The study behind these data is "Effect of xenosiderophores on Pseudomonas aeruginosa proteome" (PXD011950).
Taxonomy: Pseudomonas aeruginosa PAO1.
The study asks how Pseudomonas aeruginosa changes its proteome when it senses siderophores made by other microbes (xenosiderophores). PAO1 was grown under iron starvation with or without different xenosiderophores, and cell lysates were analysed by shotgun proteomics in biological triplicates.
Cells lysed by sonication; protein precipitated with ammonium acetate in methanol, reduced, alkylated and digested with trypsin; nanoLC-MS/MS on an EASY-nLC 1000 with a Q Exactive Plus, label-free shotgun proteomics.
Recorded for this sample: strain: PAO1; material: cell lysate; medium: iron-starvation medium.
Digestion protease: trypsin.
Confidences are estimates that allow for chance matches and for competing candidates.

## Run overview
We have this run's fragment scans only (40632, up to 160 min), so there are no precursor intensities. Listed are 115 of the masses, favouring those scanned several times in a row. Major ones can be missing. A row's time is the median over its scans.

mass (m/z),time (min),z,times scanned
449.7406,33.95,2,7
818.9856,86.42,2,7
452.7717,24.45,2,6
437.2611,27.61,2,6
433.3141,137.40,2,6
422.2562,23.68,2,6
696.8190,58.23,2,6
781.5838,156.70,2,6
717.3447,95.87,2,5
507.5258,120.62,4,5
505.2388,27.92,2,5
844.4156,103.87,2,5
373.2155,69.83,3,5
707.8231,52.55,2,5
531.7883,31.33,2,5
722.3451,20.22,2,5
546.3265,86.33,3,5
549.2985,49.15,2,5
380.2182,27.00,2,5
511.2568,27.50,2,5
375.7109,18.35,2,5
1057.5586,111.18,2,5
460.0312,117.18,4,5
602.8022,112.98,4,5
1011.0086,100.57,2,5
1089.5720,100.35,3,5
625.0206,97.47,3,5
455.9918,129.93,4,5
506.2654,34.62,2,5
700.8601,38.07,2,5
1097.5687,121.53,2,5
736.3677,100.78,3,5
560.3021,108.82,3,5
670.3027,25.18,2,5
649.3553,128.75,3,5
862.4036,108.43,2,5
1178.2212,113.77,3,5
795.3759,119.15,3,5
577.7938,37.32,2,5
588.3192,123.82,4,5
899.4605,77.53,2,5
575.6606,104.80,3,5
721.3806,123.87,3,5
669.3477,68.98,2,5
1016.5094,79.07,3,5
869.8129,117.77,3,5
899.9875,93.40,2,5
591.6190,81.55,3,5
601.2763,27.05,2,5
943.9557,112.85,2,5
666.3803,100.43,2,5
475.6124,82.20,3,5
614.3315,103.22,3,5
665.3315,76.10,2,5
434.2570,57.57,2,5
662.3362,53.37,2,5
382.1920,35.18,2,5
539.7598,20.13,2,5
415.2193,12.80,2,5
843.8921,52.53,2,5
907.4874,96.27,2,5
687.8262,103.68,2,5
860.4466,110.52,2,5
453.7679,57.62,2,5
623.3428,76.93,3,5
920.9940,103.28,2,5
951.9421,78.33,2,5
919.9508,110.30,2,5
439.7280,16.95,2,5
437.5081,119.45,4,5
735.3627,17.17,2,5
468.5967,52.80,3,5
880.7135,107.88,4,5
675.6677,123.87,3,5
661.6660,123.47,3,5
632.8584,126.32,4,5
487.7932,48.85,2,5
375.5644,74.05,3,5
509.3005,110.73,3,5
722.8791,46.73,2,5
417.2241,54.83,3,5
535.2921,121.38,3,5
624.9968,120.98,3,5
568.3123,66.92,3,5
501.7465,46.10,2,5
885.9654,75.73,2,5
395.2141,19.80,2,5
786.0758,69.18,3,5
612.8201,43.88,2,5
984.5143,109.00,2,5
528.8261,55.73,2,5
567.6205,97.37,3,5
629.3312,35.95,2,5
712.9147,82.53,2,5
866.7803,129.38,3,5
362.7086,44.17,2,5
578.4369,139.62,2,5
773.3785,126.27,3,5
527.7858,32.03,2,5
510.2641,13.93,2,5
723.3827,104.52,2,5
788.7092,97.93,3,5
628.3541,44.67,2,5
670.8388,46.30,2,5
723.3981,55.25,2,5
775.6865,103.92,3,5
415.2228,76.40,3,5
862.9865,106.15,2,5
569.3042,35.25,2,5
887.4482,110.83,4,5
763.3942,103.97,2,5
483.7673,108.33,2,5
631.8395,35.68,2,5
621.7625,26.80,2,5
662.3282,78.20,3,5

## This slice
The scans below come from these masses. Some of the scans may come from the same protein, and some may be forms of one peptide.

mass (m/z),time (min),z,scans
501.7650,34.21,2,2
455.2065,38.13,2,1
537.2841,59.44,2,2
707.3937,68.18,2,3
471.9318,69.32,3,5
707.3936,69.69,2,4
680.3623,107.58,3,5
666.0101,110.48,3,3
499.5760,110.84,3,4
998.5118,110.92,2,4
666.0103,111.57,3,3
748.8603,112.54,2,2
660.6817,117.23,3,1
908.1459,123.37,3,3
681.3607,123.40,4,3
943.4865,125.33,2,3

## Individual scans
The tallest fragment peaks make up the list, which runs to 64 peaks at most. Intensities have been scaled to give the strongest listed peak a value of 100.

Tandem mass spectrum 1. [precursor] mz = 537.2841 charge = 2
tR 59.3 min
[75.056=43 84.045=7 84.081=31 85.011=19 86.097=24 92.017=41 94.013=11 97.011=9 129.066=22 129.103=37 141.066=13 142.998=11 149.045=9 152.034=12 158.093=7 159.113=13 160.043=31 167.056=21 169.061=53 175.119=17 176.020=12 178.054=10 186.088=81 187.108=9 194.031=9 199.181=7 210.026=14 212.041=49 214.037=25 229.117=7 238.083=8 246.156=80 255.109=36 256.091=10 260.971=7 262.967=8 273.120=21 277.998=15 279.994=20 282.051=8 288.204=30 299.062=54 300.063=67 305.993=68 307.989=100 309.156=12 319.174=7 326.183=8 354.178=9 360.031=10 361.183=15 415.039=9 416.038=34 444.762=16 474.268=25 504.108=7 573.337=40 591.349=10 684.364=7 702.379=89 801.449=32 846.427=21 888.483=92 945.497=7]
ID: GQSVEVLDAR
Probability correct: 99%
Other candidates: none
From: Pyochelin synthetase PchF (pchF, Q9HWG4)
Peak identities:
  175.12 y1+
  246.16 y2+
  361.18 y3+
  474.27 y4+
  573.34 y5+
  702.38 y6+
  801.45 y7+
  888.48 y8+
  186.09 b2+
  273.12 b3+
  684.36 y6-H2O+
  169.06 b2-NH3+
  255.11 b3-H2O+
  256.09 b3-NH3+
  354.18 b4-H2O+
  158.09 a2+
  84.05 Imm-E-H2O
  86.10 Imm-L/I

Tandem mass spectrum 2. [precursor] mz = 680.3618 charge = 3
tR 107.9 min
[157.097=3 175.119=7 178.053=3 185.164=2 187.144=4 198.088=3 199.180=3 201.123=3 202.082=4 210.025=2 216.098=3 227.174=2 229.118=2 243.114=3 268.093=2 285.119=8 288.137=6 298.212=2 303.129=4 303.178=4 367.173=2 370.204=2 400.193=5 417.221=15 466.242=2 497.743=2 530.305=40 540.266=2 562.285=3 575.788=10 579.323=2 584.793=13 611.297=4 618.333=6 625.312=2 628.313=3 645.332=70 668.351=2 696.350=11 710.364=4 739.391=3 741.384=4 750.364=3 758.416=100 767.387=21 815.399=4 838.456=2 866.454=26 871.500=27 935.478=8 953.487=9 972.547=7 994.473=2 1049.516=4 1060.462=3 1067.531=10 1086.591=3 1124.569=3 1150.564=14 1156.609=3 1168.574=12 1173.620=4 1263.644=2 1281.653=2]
ID: GVMLSHAAVSNTLLDINQR
Probability correct: 99%
Other candidates: none
From: Pyochelin synthetase PchF (pchF, Q9HWG4)
Peak identities:
  175.12 y1+
  303.18 y2+
  417.22 y3+
  530.31 y4+
  645.33 y5+
  758.42 y6+
  871.50 y7+
  972.55 y8+
  1086.59 y9+
  1173.62 y10+
  157.10 b2+
  288.14 b3+
  625.31 b6+
  696.35 b7+
  767.39 b8+
  866.45 b9+
  953.49 b10+
  1067.53 b11+
  1168.57 b12+
  584.79 b12++
  1281.65 b13+
  400.19 y3-NH3+
  741.38 y6-NH3+
  935.48 b10-H2O+
  1049.52 b11-H2O+
  1150.56 b12-H2O+
  575.79 b12-H2O++
  1263.64 b13-H2O+
  668.35 a7+
  739.39 a8+
  838.46 a9+
  198.09 internal-NT-H2O
  199.18 internal-LL-CO
  201.12 internal-LS
  202.08 internal-SN
  216.10 internal-NT
  227.17 internal-LL
  229.12 internal-LD
  285.12 internal-SNT-H2O
  303.13 internal-SNT
  367.17 internal-SHAA

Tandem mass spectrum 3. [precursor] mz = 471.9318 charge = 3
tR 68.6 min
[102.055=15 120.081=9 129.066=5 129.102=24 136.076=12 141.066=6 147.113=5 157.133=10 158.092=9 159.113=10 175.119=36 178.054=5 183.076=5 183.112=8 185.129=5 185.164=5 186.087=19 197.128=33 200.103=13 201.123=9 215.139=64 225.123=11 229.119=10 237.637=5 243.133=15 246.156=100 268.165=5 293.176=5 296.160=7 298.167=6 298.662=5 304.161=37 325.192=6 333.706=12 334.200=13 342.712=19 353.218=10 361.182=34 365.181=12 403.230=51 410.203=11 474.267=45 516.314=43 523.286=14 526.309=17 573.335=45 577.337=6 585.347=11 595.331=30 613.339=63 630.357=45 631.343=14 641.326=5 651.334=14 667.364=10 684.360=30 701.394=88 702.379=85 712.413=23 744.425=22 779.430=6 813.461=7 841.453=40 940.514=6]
Relative to scan 1, the neutral mass is about 340.22 Da heavier. The peaks in common include scan 1's y1+, y2+, y3+, y4+, y5+ and y6+. Shifted by that mass: that scan's b2+ to 526.31 (b5+ here), b3+ to 613.34 (b6+ here).
ID: ALRGQSVEVLDAR
Probability correct: 99%
Other candidates: none
From: Pyochelin synthetase PchF (pchF, Q9HWG4)
Peak identities:
  175.12 y1+
  246.16 y2+
  361.18 y3+
  474.27 y4+
  237.64 y4++
  573.34 y5+
  702.38 y6+
  185.13 b2+
  526.31 b5+
  613.34 b6+
  712.41 b7+
  841.45 b8+
  940.51 b9+
  158.09 y1-NH3+
  595.33 b6-H2O+
  298.17 b6-H2O++
  298.66 b6-NH3++
  157.13 a2+
  585.35 a6+
  813.46 a8+
  186.09 internal-GQ
  201.12 internal-VE-CO
  229.12 internal-VE
  102.06 Imm-E

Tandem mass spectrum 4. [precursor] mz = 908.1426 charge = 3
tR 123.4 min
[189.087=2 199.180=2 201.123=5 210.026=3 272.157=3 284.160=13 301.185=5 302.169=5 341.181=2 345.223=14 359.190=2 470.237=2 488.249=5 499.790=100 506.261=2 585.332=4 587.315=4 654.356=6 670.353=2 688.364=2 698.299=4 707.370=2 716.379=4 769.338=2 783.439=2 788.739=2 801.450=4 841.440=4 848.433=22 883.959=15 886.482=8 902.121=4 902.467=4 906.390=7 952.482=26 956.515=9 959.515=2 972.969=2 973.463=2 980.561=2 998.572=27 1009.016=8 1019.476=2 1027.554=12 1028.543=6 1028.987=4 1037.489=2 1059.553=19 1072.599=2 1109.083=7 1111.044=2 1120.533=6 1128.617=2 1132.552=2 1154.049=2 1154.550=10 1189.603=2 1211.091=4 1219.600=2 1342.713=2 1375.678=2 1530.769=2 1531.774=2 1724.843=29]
ID: SLASFVTLHAPVEAGEDPRTALDAVR
Probability correct: 90%
Other candidates: none
From: Pyochelin synthetase PchF (pchF, Q9HWG4)
Peak identities:
  345.22 y3+
  998.57 y9+
  499.79 y9++
  848.43 y16++
  883.96 y17++
  952.48 y18++
  1009.02 y19++
  1059.55 y20++
  1109.08 y21++
  841.44 y24+++
  201.12 b2+
  272.16 b3+
  359.19 b4+
  506.26 b5+
  956.52 b9+
  1027.55 b10+
  1724.84 b17+
  1189.60 b23++
  980.56 y9-H2O+
  341.18 b4-H2O+
  488.25 b5-H2O+
  587.32 b6-H2O+
  688.36 b7-H2O+
  801.45 b8-H2O+
  902.47 precursor-NH3+++
  470.24 internal-DPRT
  654.36 internal-PRTALD

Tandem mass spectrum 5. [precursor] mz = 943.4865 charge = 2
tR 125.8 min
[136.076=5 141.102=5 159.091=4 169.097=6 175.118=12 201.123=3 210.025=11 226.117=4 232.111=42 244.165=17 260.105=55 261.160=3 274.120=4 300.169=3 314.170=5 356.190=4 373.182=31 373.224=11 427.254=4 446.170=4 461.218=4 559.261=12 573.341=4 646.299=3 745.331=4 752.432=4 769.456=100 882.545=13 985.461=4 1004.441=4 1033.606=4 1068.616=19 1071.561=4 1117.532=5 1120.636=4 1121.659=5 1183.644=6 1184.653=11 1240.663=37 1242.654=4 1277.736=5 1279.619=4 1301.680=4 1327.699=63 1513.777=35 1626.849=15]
ID: C(+57.02)VLWSGDWIPVSLPTR
Probability correct: 99%
Other candidates: none
From: Pyochelin synthetase PchF (pchF, Q9HWG4)
Peak identities:
  175.12 y1+
  373.22 y3+
  573.34 y5+
  769.46 y7+
  882.55 y8+
  1068.62 y9+
  1183.64 y10+
  1240.66 y11+
  1327.70 y12+
  1626.85 y14+
  260.11 b2+
  559.26 b4+
  646.30 b5+
  1004.44 b8+
  1117.53 b9+
  1513.78 b13+
  356.19 y3-NH3+
  752.43 y7-NH3+
  232.11 a2+
  201.12 internal-SL
  274.12 internal-WS
  300.17 internal-LW
  159.09 Imm-W

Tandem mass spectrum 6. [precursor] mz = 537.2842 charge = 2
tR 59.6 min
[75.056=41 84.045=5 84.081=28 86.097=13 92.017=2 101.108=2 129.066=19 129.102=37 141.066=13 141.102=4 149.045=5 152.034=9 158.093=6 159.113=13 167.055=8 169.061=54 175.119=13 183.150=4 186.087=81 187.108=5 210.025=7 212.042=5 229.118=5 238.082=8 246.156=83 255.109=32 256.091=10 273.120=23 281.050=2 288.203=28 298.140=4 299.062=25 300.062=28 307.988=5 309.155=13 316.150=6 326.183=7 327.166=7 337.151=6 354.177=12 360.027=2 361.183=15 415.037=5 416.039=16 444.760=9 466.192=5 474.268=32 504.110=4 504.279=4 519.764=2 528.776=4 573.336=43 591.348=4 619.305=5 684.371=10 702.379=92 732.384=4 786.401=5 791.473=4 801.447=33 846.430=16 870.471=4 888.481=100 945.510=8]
Same precursor as scan 1 and at about the same time. Recurring here: scan 1's y1+, y2+, y3+, y4+, y5+, y6+, y7+ and y8+.
ID: GQSVEVLDAR
Probability correct: 99%
Other candidates: none
From: Pyochelin synthetase PchF (pchF, Q9HWG4)
Peak identities:
  175.12 y1+
  246.16 y2+
  361.18 y3+
  474.27 y4+
  573.34 y5+
  702.38 y6+
  801.45 y7+
  888.48 y8+
  186.09 b2+
  273.12 b3+
  684.37 y6-H2O+
  870.47 y8-H2O+
  169.06 b2-NH3+
  255.11 b3-H2O+
  256.09 b3-NH3+
  354.18 b4-H2O+
  158.09 a2+
  159.11 internal-SV-CO
  187.11 internal-SV
  229.12 internal-VE
  298.14 internal-SVE-H2O
  316.15 internal-SVE
  84.05 Imm-E-H2O
  86.10 Imm-L/I
Probable second peptide in the scan: KVNIDTDLR, 2+, precursor 537.30. Ions: y2+ 288.20, y4+ 504.28, y5+ 619.31, y6+ 732.38, b7+ 786.40, y7+ 846.43

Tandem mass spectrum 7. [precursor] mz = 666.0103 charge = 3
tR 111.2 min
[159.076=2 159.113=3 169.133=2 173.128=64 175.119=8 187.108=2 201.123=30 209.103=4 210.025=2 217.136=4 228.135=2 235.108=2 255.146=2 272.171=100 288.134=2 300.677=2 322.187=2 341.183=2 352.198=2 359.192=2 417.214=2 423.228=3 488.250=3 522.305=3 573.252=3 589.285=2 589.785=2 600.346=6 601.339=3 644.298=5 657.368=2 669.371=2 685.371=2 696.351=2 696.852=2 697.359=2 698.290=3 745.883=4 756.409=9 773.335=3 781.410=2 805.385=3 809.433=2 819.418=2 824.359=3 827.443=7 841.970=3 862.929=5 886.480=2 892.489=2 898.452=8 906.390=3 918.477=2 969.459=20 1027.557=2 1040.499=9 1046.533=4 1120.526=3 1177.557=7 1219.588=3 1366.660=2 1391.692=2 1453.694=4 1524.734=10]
Against scan 4, this peptide measures about 726.40 Da lighter. The peaks in common include scan 4's b2+, b4+ and b10+. Shifted by that mass, divided by the ion's charge: scan 4's y9+ to 272.17 (y2+ here), y18++ to 589.29 (y11++ here), y20++ to 696.35 (y13++ here), y21++ to 745.88 (y14++ here).
ID: SLASFVTLHAPVEAGEDPR
Probability correct: 99%
Other candidates: none
From: Pyochelin synthetase PchF (pchF, Q9HWG4)
Peak identities:
  175.12 y1+
  272.17 y2+
  644.30 y6+
  773.34 y7+
  969.46 y9+
  1040.50 y10+
  1177.56 y11+
  589.29 y11++
  1391.69 y13+
  696.35 y13++
  745.88 y14++
  819.42 y15++
  898.45 y17++
  201.12 b2+
  359.19 b4+
  1027.56 b10+
  862.93 b17++
  255.15 y2-NH3+
  341.18 b4-H2O+
  488.25 b5-H2O+
  173.13 a2+
  159.08 internal-AS
  209.10 internal-HA
  235.11 internal-SF
  322.19 internal-LHA
  352.20 internal-TLH
  589.79 y11++ isotope
  696.85 y13++ isotope
  697.36 y13++ 2nd isotope

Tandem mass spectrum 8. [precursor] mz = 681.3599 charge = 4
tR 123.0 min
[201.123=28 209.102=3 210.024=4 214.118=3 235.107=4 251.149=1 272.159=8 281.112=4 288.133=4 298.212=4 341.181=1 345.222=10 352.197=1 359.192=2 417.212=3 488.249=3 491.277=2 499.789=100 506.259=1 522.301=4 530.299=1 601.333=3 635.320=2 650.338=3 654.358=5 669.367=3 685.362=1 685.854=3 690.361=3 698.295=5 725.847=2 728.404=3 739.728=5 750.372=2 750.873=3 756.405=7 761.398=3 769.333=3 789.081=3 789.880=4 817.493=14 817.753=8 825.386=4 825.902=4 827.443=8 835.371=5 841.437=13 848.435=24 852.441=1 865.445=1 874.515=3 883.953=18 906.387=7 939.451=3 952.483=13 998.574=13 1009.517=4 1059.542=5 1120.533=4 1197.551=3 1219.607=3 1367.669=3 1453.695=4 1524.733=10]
The same neutral mass as scan 4, in a different charge state and at about the same time. Recurring here: that scan's y3+, y9+, y9++, y16++, y17++, y18++, y20++ and y24+++.
ID: SLASFVTLHAPVEAGEDPRTALDAVR
Probability correct: 99%
Other candidates: none
From: Pyochelin synthetase PchF (pchF, Q9HWG4)
Peak identities:
  345.22 y3+
  998.57 y9+
  499.79 y9++
  650.34 y12++
  685.85 y13++
  750.37 y14++
  848.44 y16++
  883.95 y17++
  952.48 y18++
  635.32 y18+++
  1059.54 y20++
  739.73 y21+++
  817.75 y23+++
  841.44 y24+++
  201.12 b2+
  272.16 b3+
  359.19 b4+
  506.26 b5+
  491.28 y9-NH3++
  341.18 b4-H2O+
  488.25 b5-H2O+
  209.10 internal-HA
  235.11 internal-SF
  251.15 internal-LH
  352.20 internal-TLH
  654.36 internal-PRTALD
  750.87 y14++ isotope

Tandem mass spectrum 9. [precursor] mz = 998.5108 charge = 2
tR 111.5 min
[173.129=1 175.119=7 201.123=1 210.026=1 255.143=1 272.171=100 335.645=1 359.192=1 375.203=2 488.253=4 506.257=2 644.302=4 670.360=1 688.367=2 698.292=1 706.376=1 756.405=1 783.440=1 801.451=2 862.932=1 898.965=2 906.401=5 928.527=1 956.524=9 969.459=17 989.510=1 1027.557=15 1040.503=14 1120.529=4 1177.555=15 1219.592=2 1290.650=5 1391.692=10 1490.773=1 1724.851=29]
Same neutral mass as scan 7, at another charge and at about the same time. The peaks in common include that scan's b17++, y1+, y2+, y6+, y9+, y10+, y11+ and y13+.
ID: SLASFVTLHAPVEAGEDPR
Probability correct: 99%
Other candidates: none
From: Pyochelin synthetase PchF (pchF, Q9HWG4)
Peak identities:
  175.12 y1+
  272.17 y2+
  644.30 y6+
  969.46 y9+
  1040.50 y10+
  1177.56 y11+
  1290.65 y12+
  1391.69 y13+
  1490.77 y14+
  201.12 b2+
  359.19 b4+
  506.26 b5+
  706.38 b7+
  956.52 b9+
  1027.56 b10+
  1724.85 b17+
  862.93 b17++
  255.14 y2-NH3+
  488.25 b5-H2O+
  688.37 b7-H2O+
  801.45 b8-H2O+
  173.13 a2+
  928.53 a9+
  989.51 precursor-H2O++

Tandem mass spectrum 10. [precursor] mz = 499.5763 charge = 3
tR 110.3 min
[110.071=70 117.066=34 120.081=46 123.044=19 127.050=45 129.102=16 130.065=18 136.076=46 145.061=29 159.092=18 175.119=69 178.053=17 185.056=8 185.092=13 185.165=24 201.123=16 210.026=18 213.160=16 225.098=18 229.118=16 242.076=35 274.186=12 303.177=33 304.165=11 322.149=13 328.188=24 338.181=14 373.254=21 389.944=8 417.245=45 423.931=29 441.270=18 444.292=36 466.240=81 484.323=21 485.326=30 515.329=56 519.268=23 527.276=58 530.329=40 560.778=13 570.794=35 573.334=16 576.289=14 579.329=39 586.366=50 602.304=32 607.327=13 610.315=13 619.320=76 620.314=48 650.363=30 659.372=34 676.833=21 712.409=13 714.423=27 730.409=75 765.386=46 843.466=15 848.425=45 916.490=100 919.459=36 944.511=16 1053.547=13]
ID: GSDPSHWAELLER
Probability correct: 99%
Other candidates: none
From: Pyochelin synthetase PchF (pchF, Q9HWG4)
Peak identities:
  175.12 y1+
  304.17 y2+
  417.25 y3+
  530.33 y4+
  659.37 y5+
  730.41 y6+
  916.49 y7+
  1053.55 y8+
  527.28 y8++
  570.79 y9++
  619.32 y10++
  676.83 y11++
  145.06 b2+
  610.32 y10-H2O++
  127.05 b2-H2O+
  242.08 b3-H2O+
  117.07 a2+
  185.09 internal-PS
  225.10 internal-SH
  322.15 internal-PSH
  110.07 Imm-H
  159.09 Imm-W
Probable second peptide in the scan: IVDLLTEQAAAVVR, 3+, precursor 499.96. Ions: b2+ 213.16, y2+ 274.19, b3+ 328.19, y3+ 373.25, b4+ 441.27, y4+ 444.29, y5+ 515.33, y6+ 586.37, y7+ 714.42, y8+ 843.47, y9+ 944.51

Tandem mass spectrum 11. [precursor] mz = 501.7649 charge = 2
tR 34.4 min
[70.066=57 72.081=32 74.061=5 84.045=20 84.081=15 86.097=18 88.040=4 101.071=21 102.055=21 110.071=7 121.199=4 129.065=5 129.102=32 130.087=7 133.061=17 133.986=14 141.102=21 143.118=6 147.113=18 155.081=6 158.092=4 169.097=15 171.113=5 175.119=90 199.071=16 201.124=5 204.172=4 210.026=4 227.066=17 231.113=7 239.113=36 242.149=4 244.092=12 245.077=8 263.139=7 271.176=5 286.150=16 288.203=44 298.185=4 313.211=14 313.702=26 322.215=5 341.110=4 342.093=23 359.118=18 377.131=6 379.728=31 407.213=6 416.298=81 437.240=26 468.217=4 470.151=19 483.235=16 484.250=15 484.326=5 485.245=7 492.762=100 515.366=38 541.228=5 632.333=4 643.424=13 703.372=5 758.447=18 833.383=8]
ID: EDDQVKIR
Probability correct: 99%
Other candidates: none
From: Pyochelin synthetase PchF (pchF, Q9HWG4)
Peak identities:
  175.12 y1+
  288.20 y2+
  416.30 y3+
  515.37 y4+
  643.42 y5+
  322.22 y5++
  758.45 y6+
  379.73 y6++
  437.24 y7++
  245.08 b2+
  158.09 y1-NH3+
  271.18 y2-NH3+
  313.70 y5-NH3++
  227.07 b2-H2O+
  342.09 b3-H2O+
  470.15 b4-H2O+
  102.06 a1+
  492.76 precursor-H2O++
  244.09 internal-DQ
  359.12 internal-DDQ
  72.08 Imm-V
  84.05 Imm-E-H2O
  84.08 Imm-K-NH3
  86.10 Imm-L/I
  88.04 Imm-D
  101.07 Imm-Q

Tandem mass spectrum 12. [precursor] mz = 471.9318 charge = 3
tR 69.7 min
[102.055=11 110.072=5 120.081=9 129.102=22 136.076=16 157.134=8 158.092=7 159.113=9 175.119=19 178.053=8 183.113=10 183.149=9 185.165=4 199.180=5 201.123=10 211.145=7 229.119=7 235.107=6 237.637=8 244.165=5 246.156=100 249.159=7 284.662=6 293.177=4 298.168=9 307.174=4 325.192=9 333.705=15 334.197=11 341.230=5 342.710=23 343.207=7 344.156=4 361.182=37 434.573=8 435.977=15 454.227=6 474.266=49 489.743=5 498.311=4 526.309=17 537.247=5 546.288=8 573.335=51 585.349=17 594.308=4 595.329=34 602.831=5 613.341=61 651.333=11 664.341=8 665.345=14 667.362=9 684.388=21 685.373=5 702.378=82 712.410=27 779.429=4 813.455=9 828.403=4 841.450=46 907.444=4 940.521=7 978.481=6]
The same precursor as scan 3. Recurring here: scan 3's b9+, y1+, y2+, y3+, y4+, y4++, y5+ and y6+.
ID: ALRGQSVEVLDAR
Probability correct: 99%
Other candidates: none
From: Pyochelin synthetase PchF (pchF, Q9HWG4)
Peak identities:
  175.12 y1+
  246.16 y2+
  361.18 y3+
  474.27 y4+
  237.64 y4++
  573.34 y5+
  702.38 y6+
  341.23 b3+
  526.31 b5+
  613.34 b6+
  307.17 b6++
  712.41 b7+
  841.45 b8+
  940.52 b9+
  158.09 y1-NH3+
  344.16 y3-NH3+
  595.33 b6-H2O+
  298.17 b6-H2O++
  157.13 a2+
  498.31 a5+
  585.35 a6+
  813.46 a8+
  201.12 internal-VE-CO
  229.12 internal-VE
  102.06 Imm-E

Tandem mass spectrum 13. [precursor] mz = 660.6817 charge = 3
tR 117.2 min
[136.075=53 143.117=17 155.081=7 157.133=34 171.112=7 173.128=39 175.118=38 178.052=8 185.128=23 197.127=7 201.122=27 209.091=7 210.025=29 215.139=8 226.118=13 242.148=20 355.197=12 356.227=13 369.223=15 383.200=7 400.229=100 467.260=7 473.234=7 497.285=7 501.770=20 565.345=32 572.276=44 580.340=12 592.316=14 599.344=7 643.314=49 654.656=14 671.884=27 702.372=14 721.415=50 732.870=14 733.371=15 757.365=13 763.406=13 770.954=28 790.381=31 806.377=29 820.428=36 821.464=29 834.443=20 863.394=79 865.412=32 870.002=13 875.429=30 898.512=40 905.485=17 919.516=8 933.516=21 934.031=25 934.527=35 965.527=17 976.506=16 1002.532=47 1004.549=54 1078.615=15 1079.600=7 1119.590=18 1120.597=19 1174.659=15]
ID: GEIHIGGVGLALGYAGDPQR
Probability correct: 99%
Other candidates: none
From: Pyochelin synthetase PchF (pchF, Q9HWG4)
Peak identities:
  175.12 y1+
  400.23 y3+
  572.28 y5+
  643.31 y6+
  806.38 y7+
  863.39 y8+
  763.41 b8+
  820.43 b9+
  933.52 b10+
  467.26 b10++
  1004.55 b11+
  1174.66 b13+
  383.20 y3-NH3+
  242.15 internal-GLA
  136.08 Imm-Y

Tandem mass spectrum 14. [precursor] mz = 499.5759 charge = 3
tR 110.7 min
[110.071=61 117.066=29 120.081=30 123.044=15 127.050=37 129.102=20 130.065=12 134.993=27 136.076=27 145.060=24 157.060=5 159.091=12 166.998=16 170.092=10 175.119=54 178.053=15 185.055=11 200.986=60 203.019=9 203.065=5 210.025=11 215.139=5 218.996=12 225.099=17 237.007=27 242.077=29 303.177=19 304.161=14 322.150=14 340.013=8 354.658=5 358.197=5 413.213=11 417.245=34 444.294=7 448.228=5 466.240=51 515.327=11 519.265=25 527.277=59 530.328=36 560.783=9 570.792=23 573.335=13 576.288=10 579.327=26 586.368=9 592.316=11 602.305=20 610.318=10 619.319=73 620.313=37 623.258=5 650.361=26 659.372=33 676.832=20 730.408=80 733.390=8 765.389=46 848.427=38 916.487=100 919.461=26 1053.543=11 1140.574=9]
Same precursor as scan 10 and at about the same time. The peaks in common include scan 10's y5+, y6+, y7+, y8+, y8++, y9++, y10++ and y11++.
ID: GSDPSHWAELLER
Probability correct: 99%
Other candidates: none
From: Pyochelin synthetase PchF (pchF, Q9HWG4)
Peak identities:
  175.12 y1+
  304.16 y2+
  417.25 y3+
  530.33 y4+
  659.37 y5+
  730.41 y6+
  916.49 y7+
  1053.54 y8+
  527.28 y8++
  1140.57 y9+
  570.79 y9++
  619.32 y10++
  413.21 y10+++
  676.83 y11++
  145.06 b2+
  610.32 y10-H2O++
  127.05 b2-H2O+
  242.08 b3-H2O+
  117.07 a2+
  185.06 internal-SD-H2O
  203.07 internal-SD
  225.10 internal-SH
  322.15 internal-PSH
  110.07 Imm-H
  159.09 Imm-W
Probable second peptide in the scan: RGAYATLDALYGAR, 3+, precursor 499.93. Ions: y3+ 303.18, b4+ 448.23, y4+ 466.24, b5+ 519.27, y5+ 579.33, b6+ 620.31, y6+ 650.36, y7+ 765.39, b8+ 848.43, b9+ 919.46

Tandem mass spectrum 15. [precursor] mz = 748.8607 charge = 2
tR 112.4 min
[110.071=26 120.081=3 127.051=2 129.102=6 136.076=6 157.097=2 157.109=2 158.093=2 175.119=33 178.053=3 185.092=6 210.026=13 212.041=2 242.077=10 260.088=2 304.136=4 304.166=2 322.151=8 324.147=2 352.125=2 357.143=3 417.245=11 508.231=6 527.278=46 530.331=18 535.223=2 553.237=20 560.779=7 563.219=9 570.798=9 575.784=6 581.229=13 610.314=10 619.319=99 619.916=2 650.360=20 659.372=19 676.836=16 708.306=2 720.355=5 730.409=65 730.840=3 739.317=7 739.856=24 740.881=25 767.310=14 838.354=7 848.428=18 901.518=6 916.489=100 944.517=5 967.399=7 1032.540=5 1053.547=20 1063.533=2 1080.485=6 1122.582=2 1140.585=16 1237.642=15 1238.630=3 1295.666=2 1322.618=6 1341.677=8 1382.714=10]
The same neutral mass as scan 10, in a different charge state, but 2 min later. Shared peaks include that scan's y5+, y6+, y7+, y8+, y8++, y9++, y10++ and y11++.
ID: GSDPSHWAELLER
Probability correct: 99%
Other candidates: none
From: Pyochelin synthetase PchF (pchF, Q9HWG4)
Peak identities:
  175.12 y1+
  304.17 y2+
  417.25 y3+
  530.33 y4+
  659.37 y5+
  730.41 y6+
  916.49 y7+
  1053.55 y8+
  527.28 y8++
  1140.59 y9+
  570.80 y9++
  1237.64 y10+
  619.32 y10++
  676.84 y11++
  720.36 y12++
  260.09 b3+
  357.14 b4+
  581.23 b6+
  767.31 b7+
  838.35 b8+
  967.40 b9+
  1080.49 b10+
  1322.62 b12+
  157.11 y1-H2O+
  158.09 y1-NH3+
  1122.58 y9-H2O+
  610.31 y10-H2O++
  127.05 b2-H2O+
  242.08 b3-H2O+
  563.22 b6-H2O+
  553.24 a6+
  739.32 a7+
  739.86 precursor-H2O++
  157.10 internal-PS-CO
  185.09 internal-PS
  322.15 internal-PSH
  324.15 internal-HW
  508.23 internal-PSHW
  110.07 Imm-H

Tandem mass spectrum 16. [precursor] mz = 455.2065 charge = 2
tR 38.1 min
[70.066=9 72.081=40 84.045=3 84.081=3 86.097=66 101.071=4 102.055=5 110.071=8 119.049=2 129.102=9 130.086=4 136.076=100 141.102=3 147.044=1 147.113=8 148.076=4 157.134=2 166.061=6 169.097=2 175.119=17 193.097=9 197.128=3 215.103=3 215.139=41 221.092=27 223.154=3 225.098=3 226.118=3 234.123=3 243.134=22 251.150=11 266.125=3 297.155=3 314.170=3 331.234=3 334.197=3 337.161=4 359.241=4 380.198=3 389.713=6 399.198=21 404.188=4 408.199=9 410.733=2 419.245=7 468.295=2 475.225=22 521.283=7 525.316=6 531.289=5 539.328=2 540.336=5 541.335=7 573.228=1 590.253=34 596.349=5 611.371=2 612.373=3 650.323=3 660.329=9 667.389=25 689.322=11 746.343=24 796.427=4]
ID: YGVDANDR
Probability correct: 99%
Other candidates: none
From: Pyochelin synthetase PchF (pchF, Q9HWG4)
Peak identities:
  175.12 y1+
  404.19 y3+
  475.23 y4+
  590.25 y5+
  689.32 y6+
  746.34 y7+
  221.09 b2+
  573.23 y5-NH3+
  193.10 a2+
  215.10 internal-VD
  72.08 Imm-V
  136.08 Imm-Y
Probable second peptide in the scan: LEAAGHAIK, 2+, precursor 455.26. Ions: y1+ 147.11, b2+ 243.13, b3+ 314.17, y3+ 331.23, y4+ 468.30, y5+ 525.32, y6+ 596.35, b7+ 650.32, y7+ 667.39, y8+ 796.43

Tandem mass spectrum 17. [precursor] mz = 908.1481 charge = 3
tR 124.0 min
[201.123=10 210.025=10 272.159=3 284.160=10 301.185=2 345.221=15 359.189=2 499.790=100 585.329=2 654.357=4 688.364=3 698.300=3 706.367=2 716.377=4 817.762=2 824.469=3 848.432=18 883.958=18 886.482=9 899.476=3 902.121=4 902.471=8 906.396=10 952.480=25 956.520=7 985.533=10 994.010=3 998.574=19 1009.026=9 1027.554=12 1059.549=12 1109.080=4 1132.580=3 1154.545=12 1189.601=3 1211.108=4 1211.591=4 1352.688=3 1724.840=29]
Same neutral mass as scan 8, in a different charge state. The peaks in common include that scan's y3+, y9+, y9++, y16++, y17++, y18++, y20++ and y23+++.
ID: SLASFVTLHAPVEAGEDPRTALDAVR
Probability correct: 90%
Other candidates: none
From: Pyochelin synthetase PchF (pchF, Q9HWG4)
Peak identities:
  345.22 y3+
  998.57 y9+
  499.79 y9++
  848.43 y16++
  883.96 y17++
  952.48 y18++
  1009.03 y19++
  1059.55 y20++
  1109.08 y21++
  817.76 y23+++
  201.12 b2+
  272.16 b3+
  359.19 b4+
  706.37 b7+
  956.52 b9+
  1027.55 b10+
  1724.84 b17+
  1189.60 b23++
  1352.69 y13-H2O+
  688.36 b7-H2O+
  902.47 precursor-NH3+++
  654.36 internal-PRTALD

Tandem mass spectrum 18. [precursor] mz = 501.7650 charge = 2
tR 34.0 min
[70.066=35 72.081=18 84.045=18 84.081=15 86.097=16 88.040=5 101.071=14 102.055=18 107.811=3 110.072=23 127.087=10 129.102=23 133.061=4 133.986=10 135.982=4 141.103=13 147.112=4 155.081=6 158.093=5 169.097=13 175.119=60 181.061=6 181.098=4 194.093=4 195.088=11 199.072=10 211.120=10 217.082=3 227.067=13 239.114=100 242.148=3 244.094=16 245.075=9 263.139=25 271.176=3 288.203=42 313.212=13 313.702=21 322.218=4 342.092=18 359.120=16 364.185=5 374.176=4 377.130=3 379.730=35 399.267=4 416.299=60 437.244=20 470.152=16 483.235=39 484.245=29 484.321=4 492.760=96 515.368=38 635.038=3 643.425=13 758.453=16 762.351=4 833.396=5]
The same precursor as scan 11 and at about the same time. Shared peaks include scan 11's y2+, y3+, y4+, y5+, y5++, y6+, y6++ and y7++.
ID: EDDQVKIR
Probability correct: 99%
Other candidates: none
From: Pyochelin synthetase PchF (pchF, Q9HWG4)
Peak identities:
  175.12 y1+
  288.20 y2+
  416.30 y3+
  515.37 y4+
  643.43 y5+
  322.22 y5++
  758.45 y6+
  379.73 y6++
  437.24 y7++
  245.08 b2+
  158.09 y1-NH3+
  271.18 y2-NH3+
  399.27 y3-NH3+
  313.70 y5-NH3++
  227.07 b2-H2O+
  342.09 b3-H2O+
  470.15 b4-H2O+
  102.06 a1+
  217.08 a2+
  492.76 precursor-H2O++
  244.09 internal-DQ
  359.12 internal-DDQ
  72.08 Imm-V
  84.05 Imm-E-H2O
  84.08 Imm-K-NH3
  86.10 Imm-L/I
  88.04 Imm-D
  101.07 Imm-Q

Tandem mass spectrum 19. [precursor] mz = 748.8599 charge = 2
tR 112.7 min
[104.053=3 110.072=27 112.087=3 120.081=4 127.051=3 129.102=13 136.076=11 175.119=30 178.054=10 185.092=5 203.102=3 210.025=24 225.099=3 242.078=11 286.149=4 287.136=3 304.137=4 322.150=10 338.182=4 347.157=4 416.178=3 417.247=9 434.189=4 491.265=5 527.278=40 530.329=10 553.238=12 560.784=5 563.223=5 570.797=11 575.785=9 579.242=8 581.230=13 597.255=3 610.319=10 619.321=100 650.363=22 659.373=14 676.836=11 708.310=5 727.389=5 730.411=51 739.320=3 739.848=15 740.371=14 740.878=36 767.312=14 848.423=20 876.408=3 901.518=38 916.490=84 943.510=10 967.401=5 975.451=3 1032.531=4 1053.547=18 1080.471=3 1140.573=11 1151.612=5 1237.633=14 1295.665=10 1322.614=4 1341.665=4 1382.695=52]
The same neutral mass as scan 14, at another charge, but 2 min later. Shared peaks include scan 14's y6+, y7+, y8+, y8++, y9+, y9++, y10++ and y11++.
ID: GSDPSHWAELLER
Probability correct: 99%
Other candidates: none
From: Pyochelin synthetase PchF (pchF, Q9HWG4)
Peak identities:
  175.12 y1+
  417.25 y3+
  530.33 y4+
  659.37 y5+
  730.41 y6+
  916.49 y7+
  1053.55 y8+
  527.28 y8++
  1140.57 y9+
  570.80 y9++
  1237.63 y10+
  619.32 y10++
  676.84 y11++
  581.23 b6+
  767.31 b7+
  967.40 b9+
  1080.47 b10+
  1322.61 b12+
  286.15 y2-H2O+
  287.14 y2-NH3+
  610.32 y10-H2O++
  127.05 b2-H2O+
  242.08 b3-H2O+
  563.22 b6-H2O+
  553.24 a6+
  739.32 a7+
  739.85 precursor-H2O++
  185.09 internal-PS
  225.10 internal-SH
  322.15 internal-PSH
  708.31 internal-PSHWAE
  110.07 Imm-H
  112.09 Imm-R-NH3

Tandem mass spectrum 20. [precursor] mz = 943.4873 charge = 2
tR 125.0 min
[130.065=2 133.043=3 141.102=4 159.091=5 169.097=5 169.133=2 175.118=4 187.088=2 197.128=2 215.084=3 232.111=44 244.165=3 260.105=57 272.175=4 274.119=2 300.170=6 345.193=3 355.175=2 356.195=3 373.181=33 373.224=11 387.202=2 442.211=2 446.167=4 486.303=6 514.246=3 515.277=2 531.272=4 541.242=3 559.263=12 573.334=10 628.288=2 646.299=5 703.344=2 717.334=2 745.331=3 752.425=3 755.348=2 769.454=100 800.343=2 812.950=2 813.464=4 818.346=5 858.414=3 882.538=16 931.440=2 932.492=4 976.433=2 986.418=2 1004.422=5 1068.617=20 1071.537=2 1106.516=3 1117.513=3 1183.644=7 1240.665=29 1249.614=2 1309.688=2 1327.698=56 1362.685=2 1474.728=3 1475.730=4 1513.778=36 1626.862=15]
Same precursor as scan 5. Shared peaks include that scan's y5+, y7+, y8+, y9+, y10+, y11+, y12+ and y14+.
ID: C(+57.02)VLWSGDWIPVSLPTR
Probability correct: 99%
Other candidates: none
From: Pyochelin synthetase PchF (pchF, Q9HWG4)
Peak identities:
  175.12 y1+
  486.30 y4+
  573.33 y5+
  769.45 y7+
  882.54 y8+
  1068.62 y9+
  1183.64 y10+
  1240.67 y11+
  1327.70 y12+
  1626.86 y14+
  260.11 b2+
  559.26 b4+
  646.30 b5+
  818.35 b7+
  1004.42 b8+
  1117.51 b9+
  356.20 y3-NH3+
  752.43 y7-NH3+
  1309.69 y12-H2O+
  355.18 b3-H2O+
  628.29 b5-H2O+
  800.34 b7-H2O+
  986.42 b8-H2O+
  133.04 a1+
  232.11 a2+
  345.19 a3+
  531.27 a4+
  976.43 a8+
  169.13 internal-PV-CO
  197.13 internal-PV
  272.18 internal-LW-CO
  274.12 internal-WS
  300.17 internal-LW
  387.20 internal-LWS
  446.17 internal-WSGD
  159.09 Imm-W

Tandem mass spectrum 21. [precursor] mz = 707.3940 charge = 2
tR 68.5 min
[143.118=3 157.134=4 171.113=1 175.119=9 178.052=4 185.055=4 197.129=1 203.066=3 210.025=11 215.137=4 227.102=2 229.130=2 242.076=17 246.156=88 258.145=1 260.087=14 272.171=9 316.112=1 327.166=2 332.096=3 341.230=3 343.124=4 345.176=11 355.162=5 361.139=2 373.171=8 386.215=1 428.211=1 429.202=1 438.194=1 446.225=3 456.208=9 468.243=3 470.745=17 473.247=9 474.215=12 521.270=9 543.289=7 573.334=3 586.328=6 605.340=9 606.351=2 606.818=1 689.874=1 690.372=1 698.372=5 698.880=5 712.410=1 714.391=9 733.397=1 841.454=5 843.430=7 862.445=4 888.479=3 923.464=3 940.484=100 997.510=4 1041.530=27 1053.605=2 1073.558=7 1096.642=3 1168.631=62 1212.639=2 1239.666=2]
The same neutral mass as scan 3, at another charge and at about the same time. Shared peaks include scan 3's b7+, b8+, y1+, y2+ and y5+.
ID: ALRGQSVEVLDAR
Probability correct: 99%
Other candidates: none
From: Pyochelin synthetase PchF (pchF, Q9HWG4)
Peak identities:
  175.12 y1+
  246.16 y2+
  573.33 y5+
  888.48 y8+
  1073.56 y10+
  341.23 b3+
  712.41 b7+
  841.45 b8+
  1053.61 b10+
  1168.63 b11+
  1239.67 b12+
  229.13 y2-NH3+
  1212.64 y11-NH3+
  606.82 y11-NH3++
  157.13 a2+
  698.88 precursor-NH3++
Probable second peptide in the scan: DSGLTPEQISNPR, 2+, precursor 707.35. Ions: b2+ 203.07, b3+ 260.09, y2+ 272.17, b4+ 373.17, y3+ 386.22, y4+ 473.25, y5+ 586.33, y6+ 714.39, y7+ 843.43, y8+ 940.48, y9+ 1041.53

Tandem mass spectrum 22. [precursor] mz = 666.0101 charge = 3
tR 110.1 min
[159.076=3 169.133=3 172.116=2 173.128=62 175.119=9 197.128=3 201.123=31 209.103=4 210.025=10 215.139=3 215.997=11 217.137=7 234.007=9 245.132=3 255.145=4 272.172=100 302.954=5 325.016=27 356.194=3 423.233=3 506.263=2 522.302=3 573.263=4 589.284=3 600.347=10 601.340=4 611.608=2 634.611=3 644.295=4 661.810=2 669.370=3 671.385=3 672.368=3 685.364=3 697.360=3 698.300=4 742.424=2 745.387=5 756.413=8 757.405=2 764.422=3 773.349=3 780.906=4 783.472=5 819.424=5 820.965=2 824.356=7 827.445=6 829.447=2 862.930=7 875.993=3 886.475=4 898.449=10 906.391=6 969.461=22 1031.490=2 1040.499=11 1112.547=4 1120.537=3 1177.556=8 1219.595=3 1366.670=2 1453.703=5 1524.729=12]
Same precursor as scan 7. The peaks in common include scan 7's y6+, y7+, y9+, y10+, y11+, y11++, y15++ and y17++.
ID: SLASFVTLHAPVEAGEDPR
Probability correct: 99%
Other candidates: none
From: Pyochelin synthetase PchF (pchF, Q9HWG4)
Peak identities:
  175.12 y1+
  272.17 y2+
  573.26 y5+
  644.30 y6+
  773.35 y7+
  969.46 y9+
  1040.50 y10+
  1177.56 y11+
  589.28 y11++
  819.42 y15++
  898.45 y17++
  201.12 b2+
  506.26 b5+
  862.93 b17++
  255.15 y2-NH3+
  173.13 a2+
  159.08 internal-AS
  169.13 internal-PV-CO
  197.13 internal-PV
  209.10 internal-HA
  215.14 internal-TL
  423.23 internal-TLHA

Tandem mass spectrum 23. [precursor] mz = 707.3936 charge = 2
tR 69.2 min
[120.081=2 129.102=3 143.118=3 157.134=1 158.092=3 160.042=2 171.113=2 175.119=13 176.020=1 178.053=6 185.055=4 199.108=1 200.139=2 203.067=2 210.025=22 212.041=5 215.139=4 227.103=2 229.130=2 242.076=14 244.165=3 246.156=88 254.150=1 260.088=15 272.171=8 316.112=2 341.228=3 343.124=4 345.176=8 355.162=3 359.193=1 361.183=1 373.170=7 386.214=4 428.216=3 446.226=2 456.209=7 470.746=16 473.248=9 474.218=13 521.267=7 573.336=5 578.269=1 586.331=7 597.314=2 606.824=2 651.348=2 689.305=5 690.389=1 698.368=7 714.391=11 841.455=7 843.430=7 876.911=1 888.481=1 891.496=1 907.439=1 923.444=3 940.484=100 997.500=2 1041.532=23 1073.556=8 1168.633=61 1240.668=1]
The same precursor as scan 21. The peaks in common include scan 21's b3+, b8+, b11+, y1+, y2+, y5+, y8+ and y10+.
ID: ALRGQSVEVLDAR
Probability correct: 99%
Other candidates: none
From: Pyochelin synthetase PchF (pchF, Q9HWG4)
Peak identities:
  175.12 y1+
  246.16 y2+
  361.18 y3+
  573.34 y5+
  888.48 y8+
  1073.56 y10+
  341.23 b3+
  841.46 b8+
  1168.63 b11+
  158.09 y1-NH3+
  229.13 y2-NH3+
  606.82 y11-NH3++
  157.13 a2+
Probable second peptide in the scan: DSGLTPEQISNPR, 2+, precursor 707.35. Ions: b2+ 203.07, b3+ 260.09, y2+ 272.17, b4+ 373.17, y3+ 386.21, y4+ 473.25, b5+ 474.22, y5+ 586.33, y6+ 714.39, y7+ 843.43, y8+ 940.48, y9+ 1041.53

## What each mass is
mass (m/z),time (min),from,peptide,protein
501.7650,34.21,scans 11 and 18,EDDQVKIR,pchF
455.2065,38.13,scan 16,YGVDANDR,pchF
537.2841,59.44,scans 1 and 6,GQSVEVLDAR,pchF
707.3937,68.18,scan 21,ALRGQSVEVLDAR,pchF
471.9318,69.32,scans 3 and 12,ALRGQSVEVLDAR,pchF
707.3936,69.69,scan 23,ALRGQSVEVLDAR,pchF
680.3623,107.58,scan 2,GVMLSHAAVSNTLLDINQR,pchF
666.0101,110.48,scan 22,SLASFVTLHAPVEAGEDPR,pchF
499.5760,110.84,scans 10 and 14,GSDPSHWAELLER,pchF
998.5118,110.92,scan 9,SLASFVTLHAPVEAGEDPR,pchF
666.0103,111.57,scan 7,SLASFVTLHAPVEAGEDPR,pchF
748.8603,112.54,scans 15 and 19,GSDPSHWAELLER,pchF
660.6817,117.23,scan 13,GEIHIGGVGLALGYAGDPQR,pchF
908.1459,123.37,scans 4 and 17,SLASFVTLHAPVEAGEDPRTALDAVR,pchF
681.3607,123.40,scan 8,SLASFVTLHAPVEAGEDPRTALDAVR,pchF
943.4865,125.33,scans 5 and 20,C(+57.02)VLWSGDWIPVSLPTR,pchF

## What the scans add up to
- Scans 1, 2, 3, 4, 5, 6, 7, 8, 9, 10, 11, 12, 13, 14, 15, 16, 17, 18, 19, 20, 21, 22 and 23: 10 peptides of Pyochelin synthetase PchF (pchF, Q9HWG4). These scans cover residues 669-695, 729-741, 774-789, 832-844, 854-873, 908-915 and 949-974 of its 1809 residues.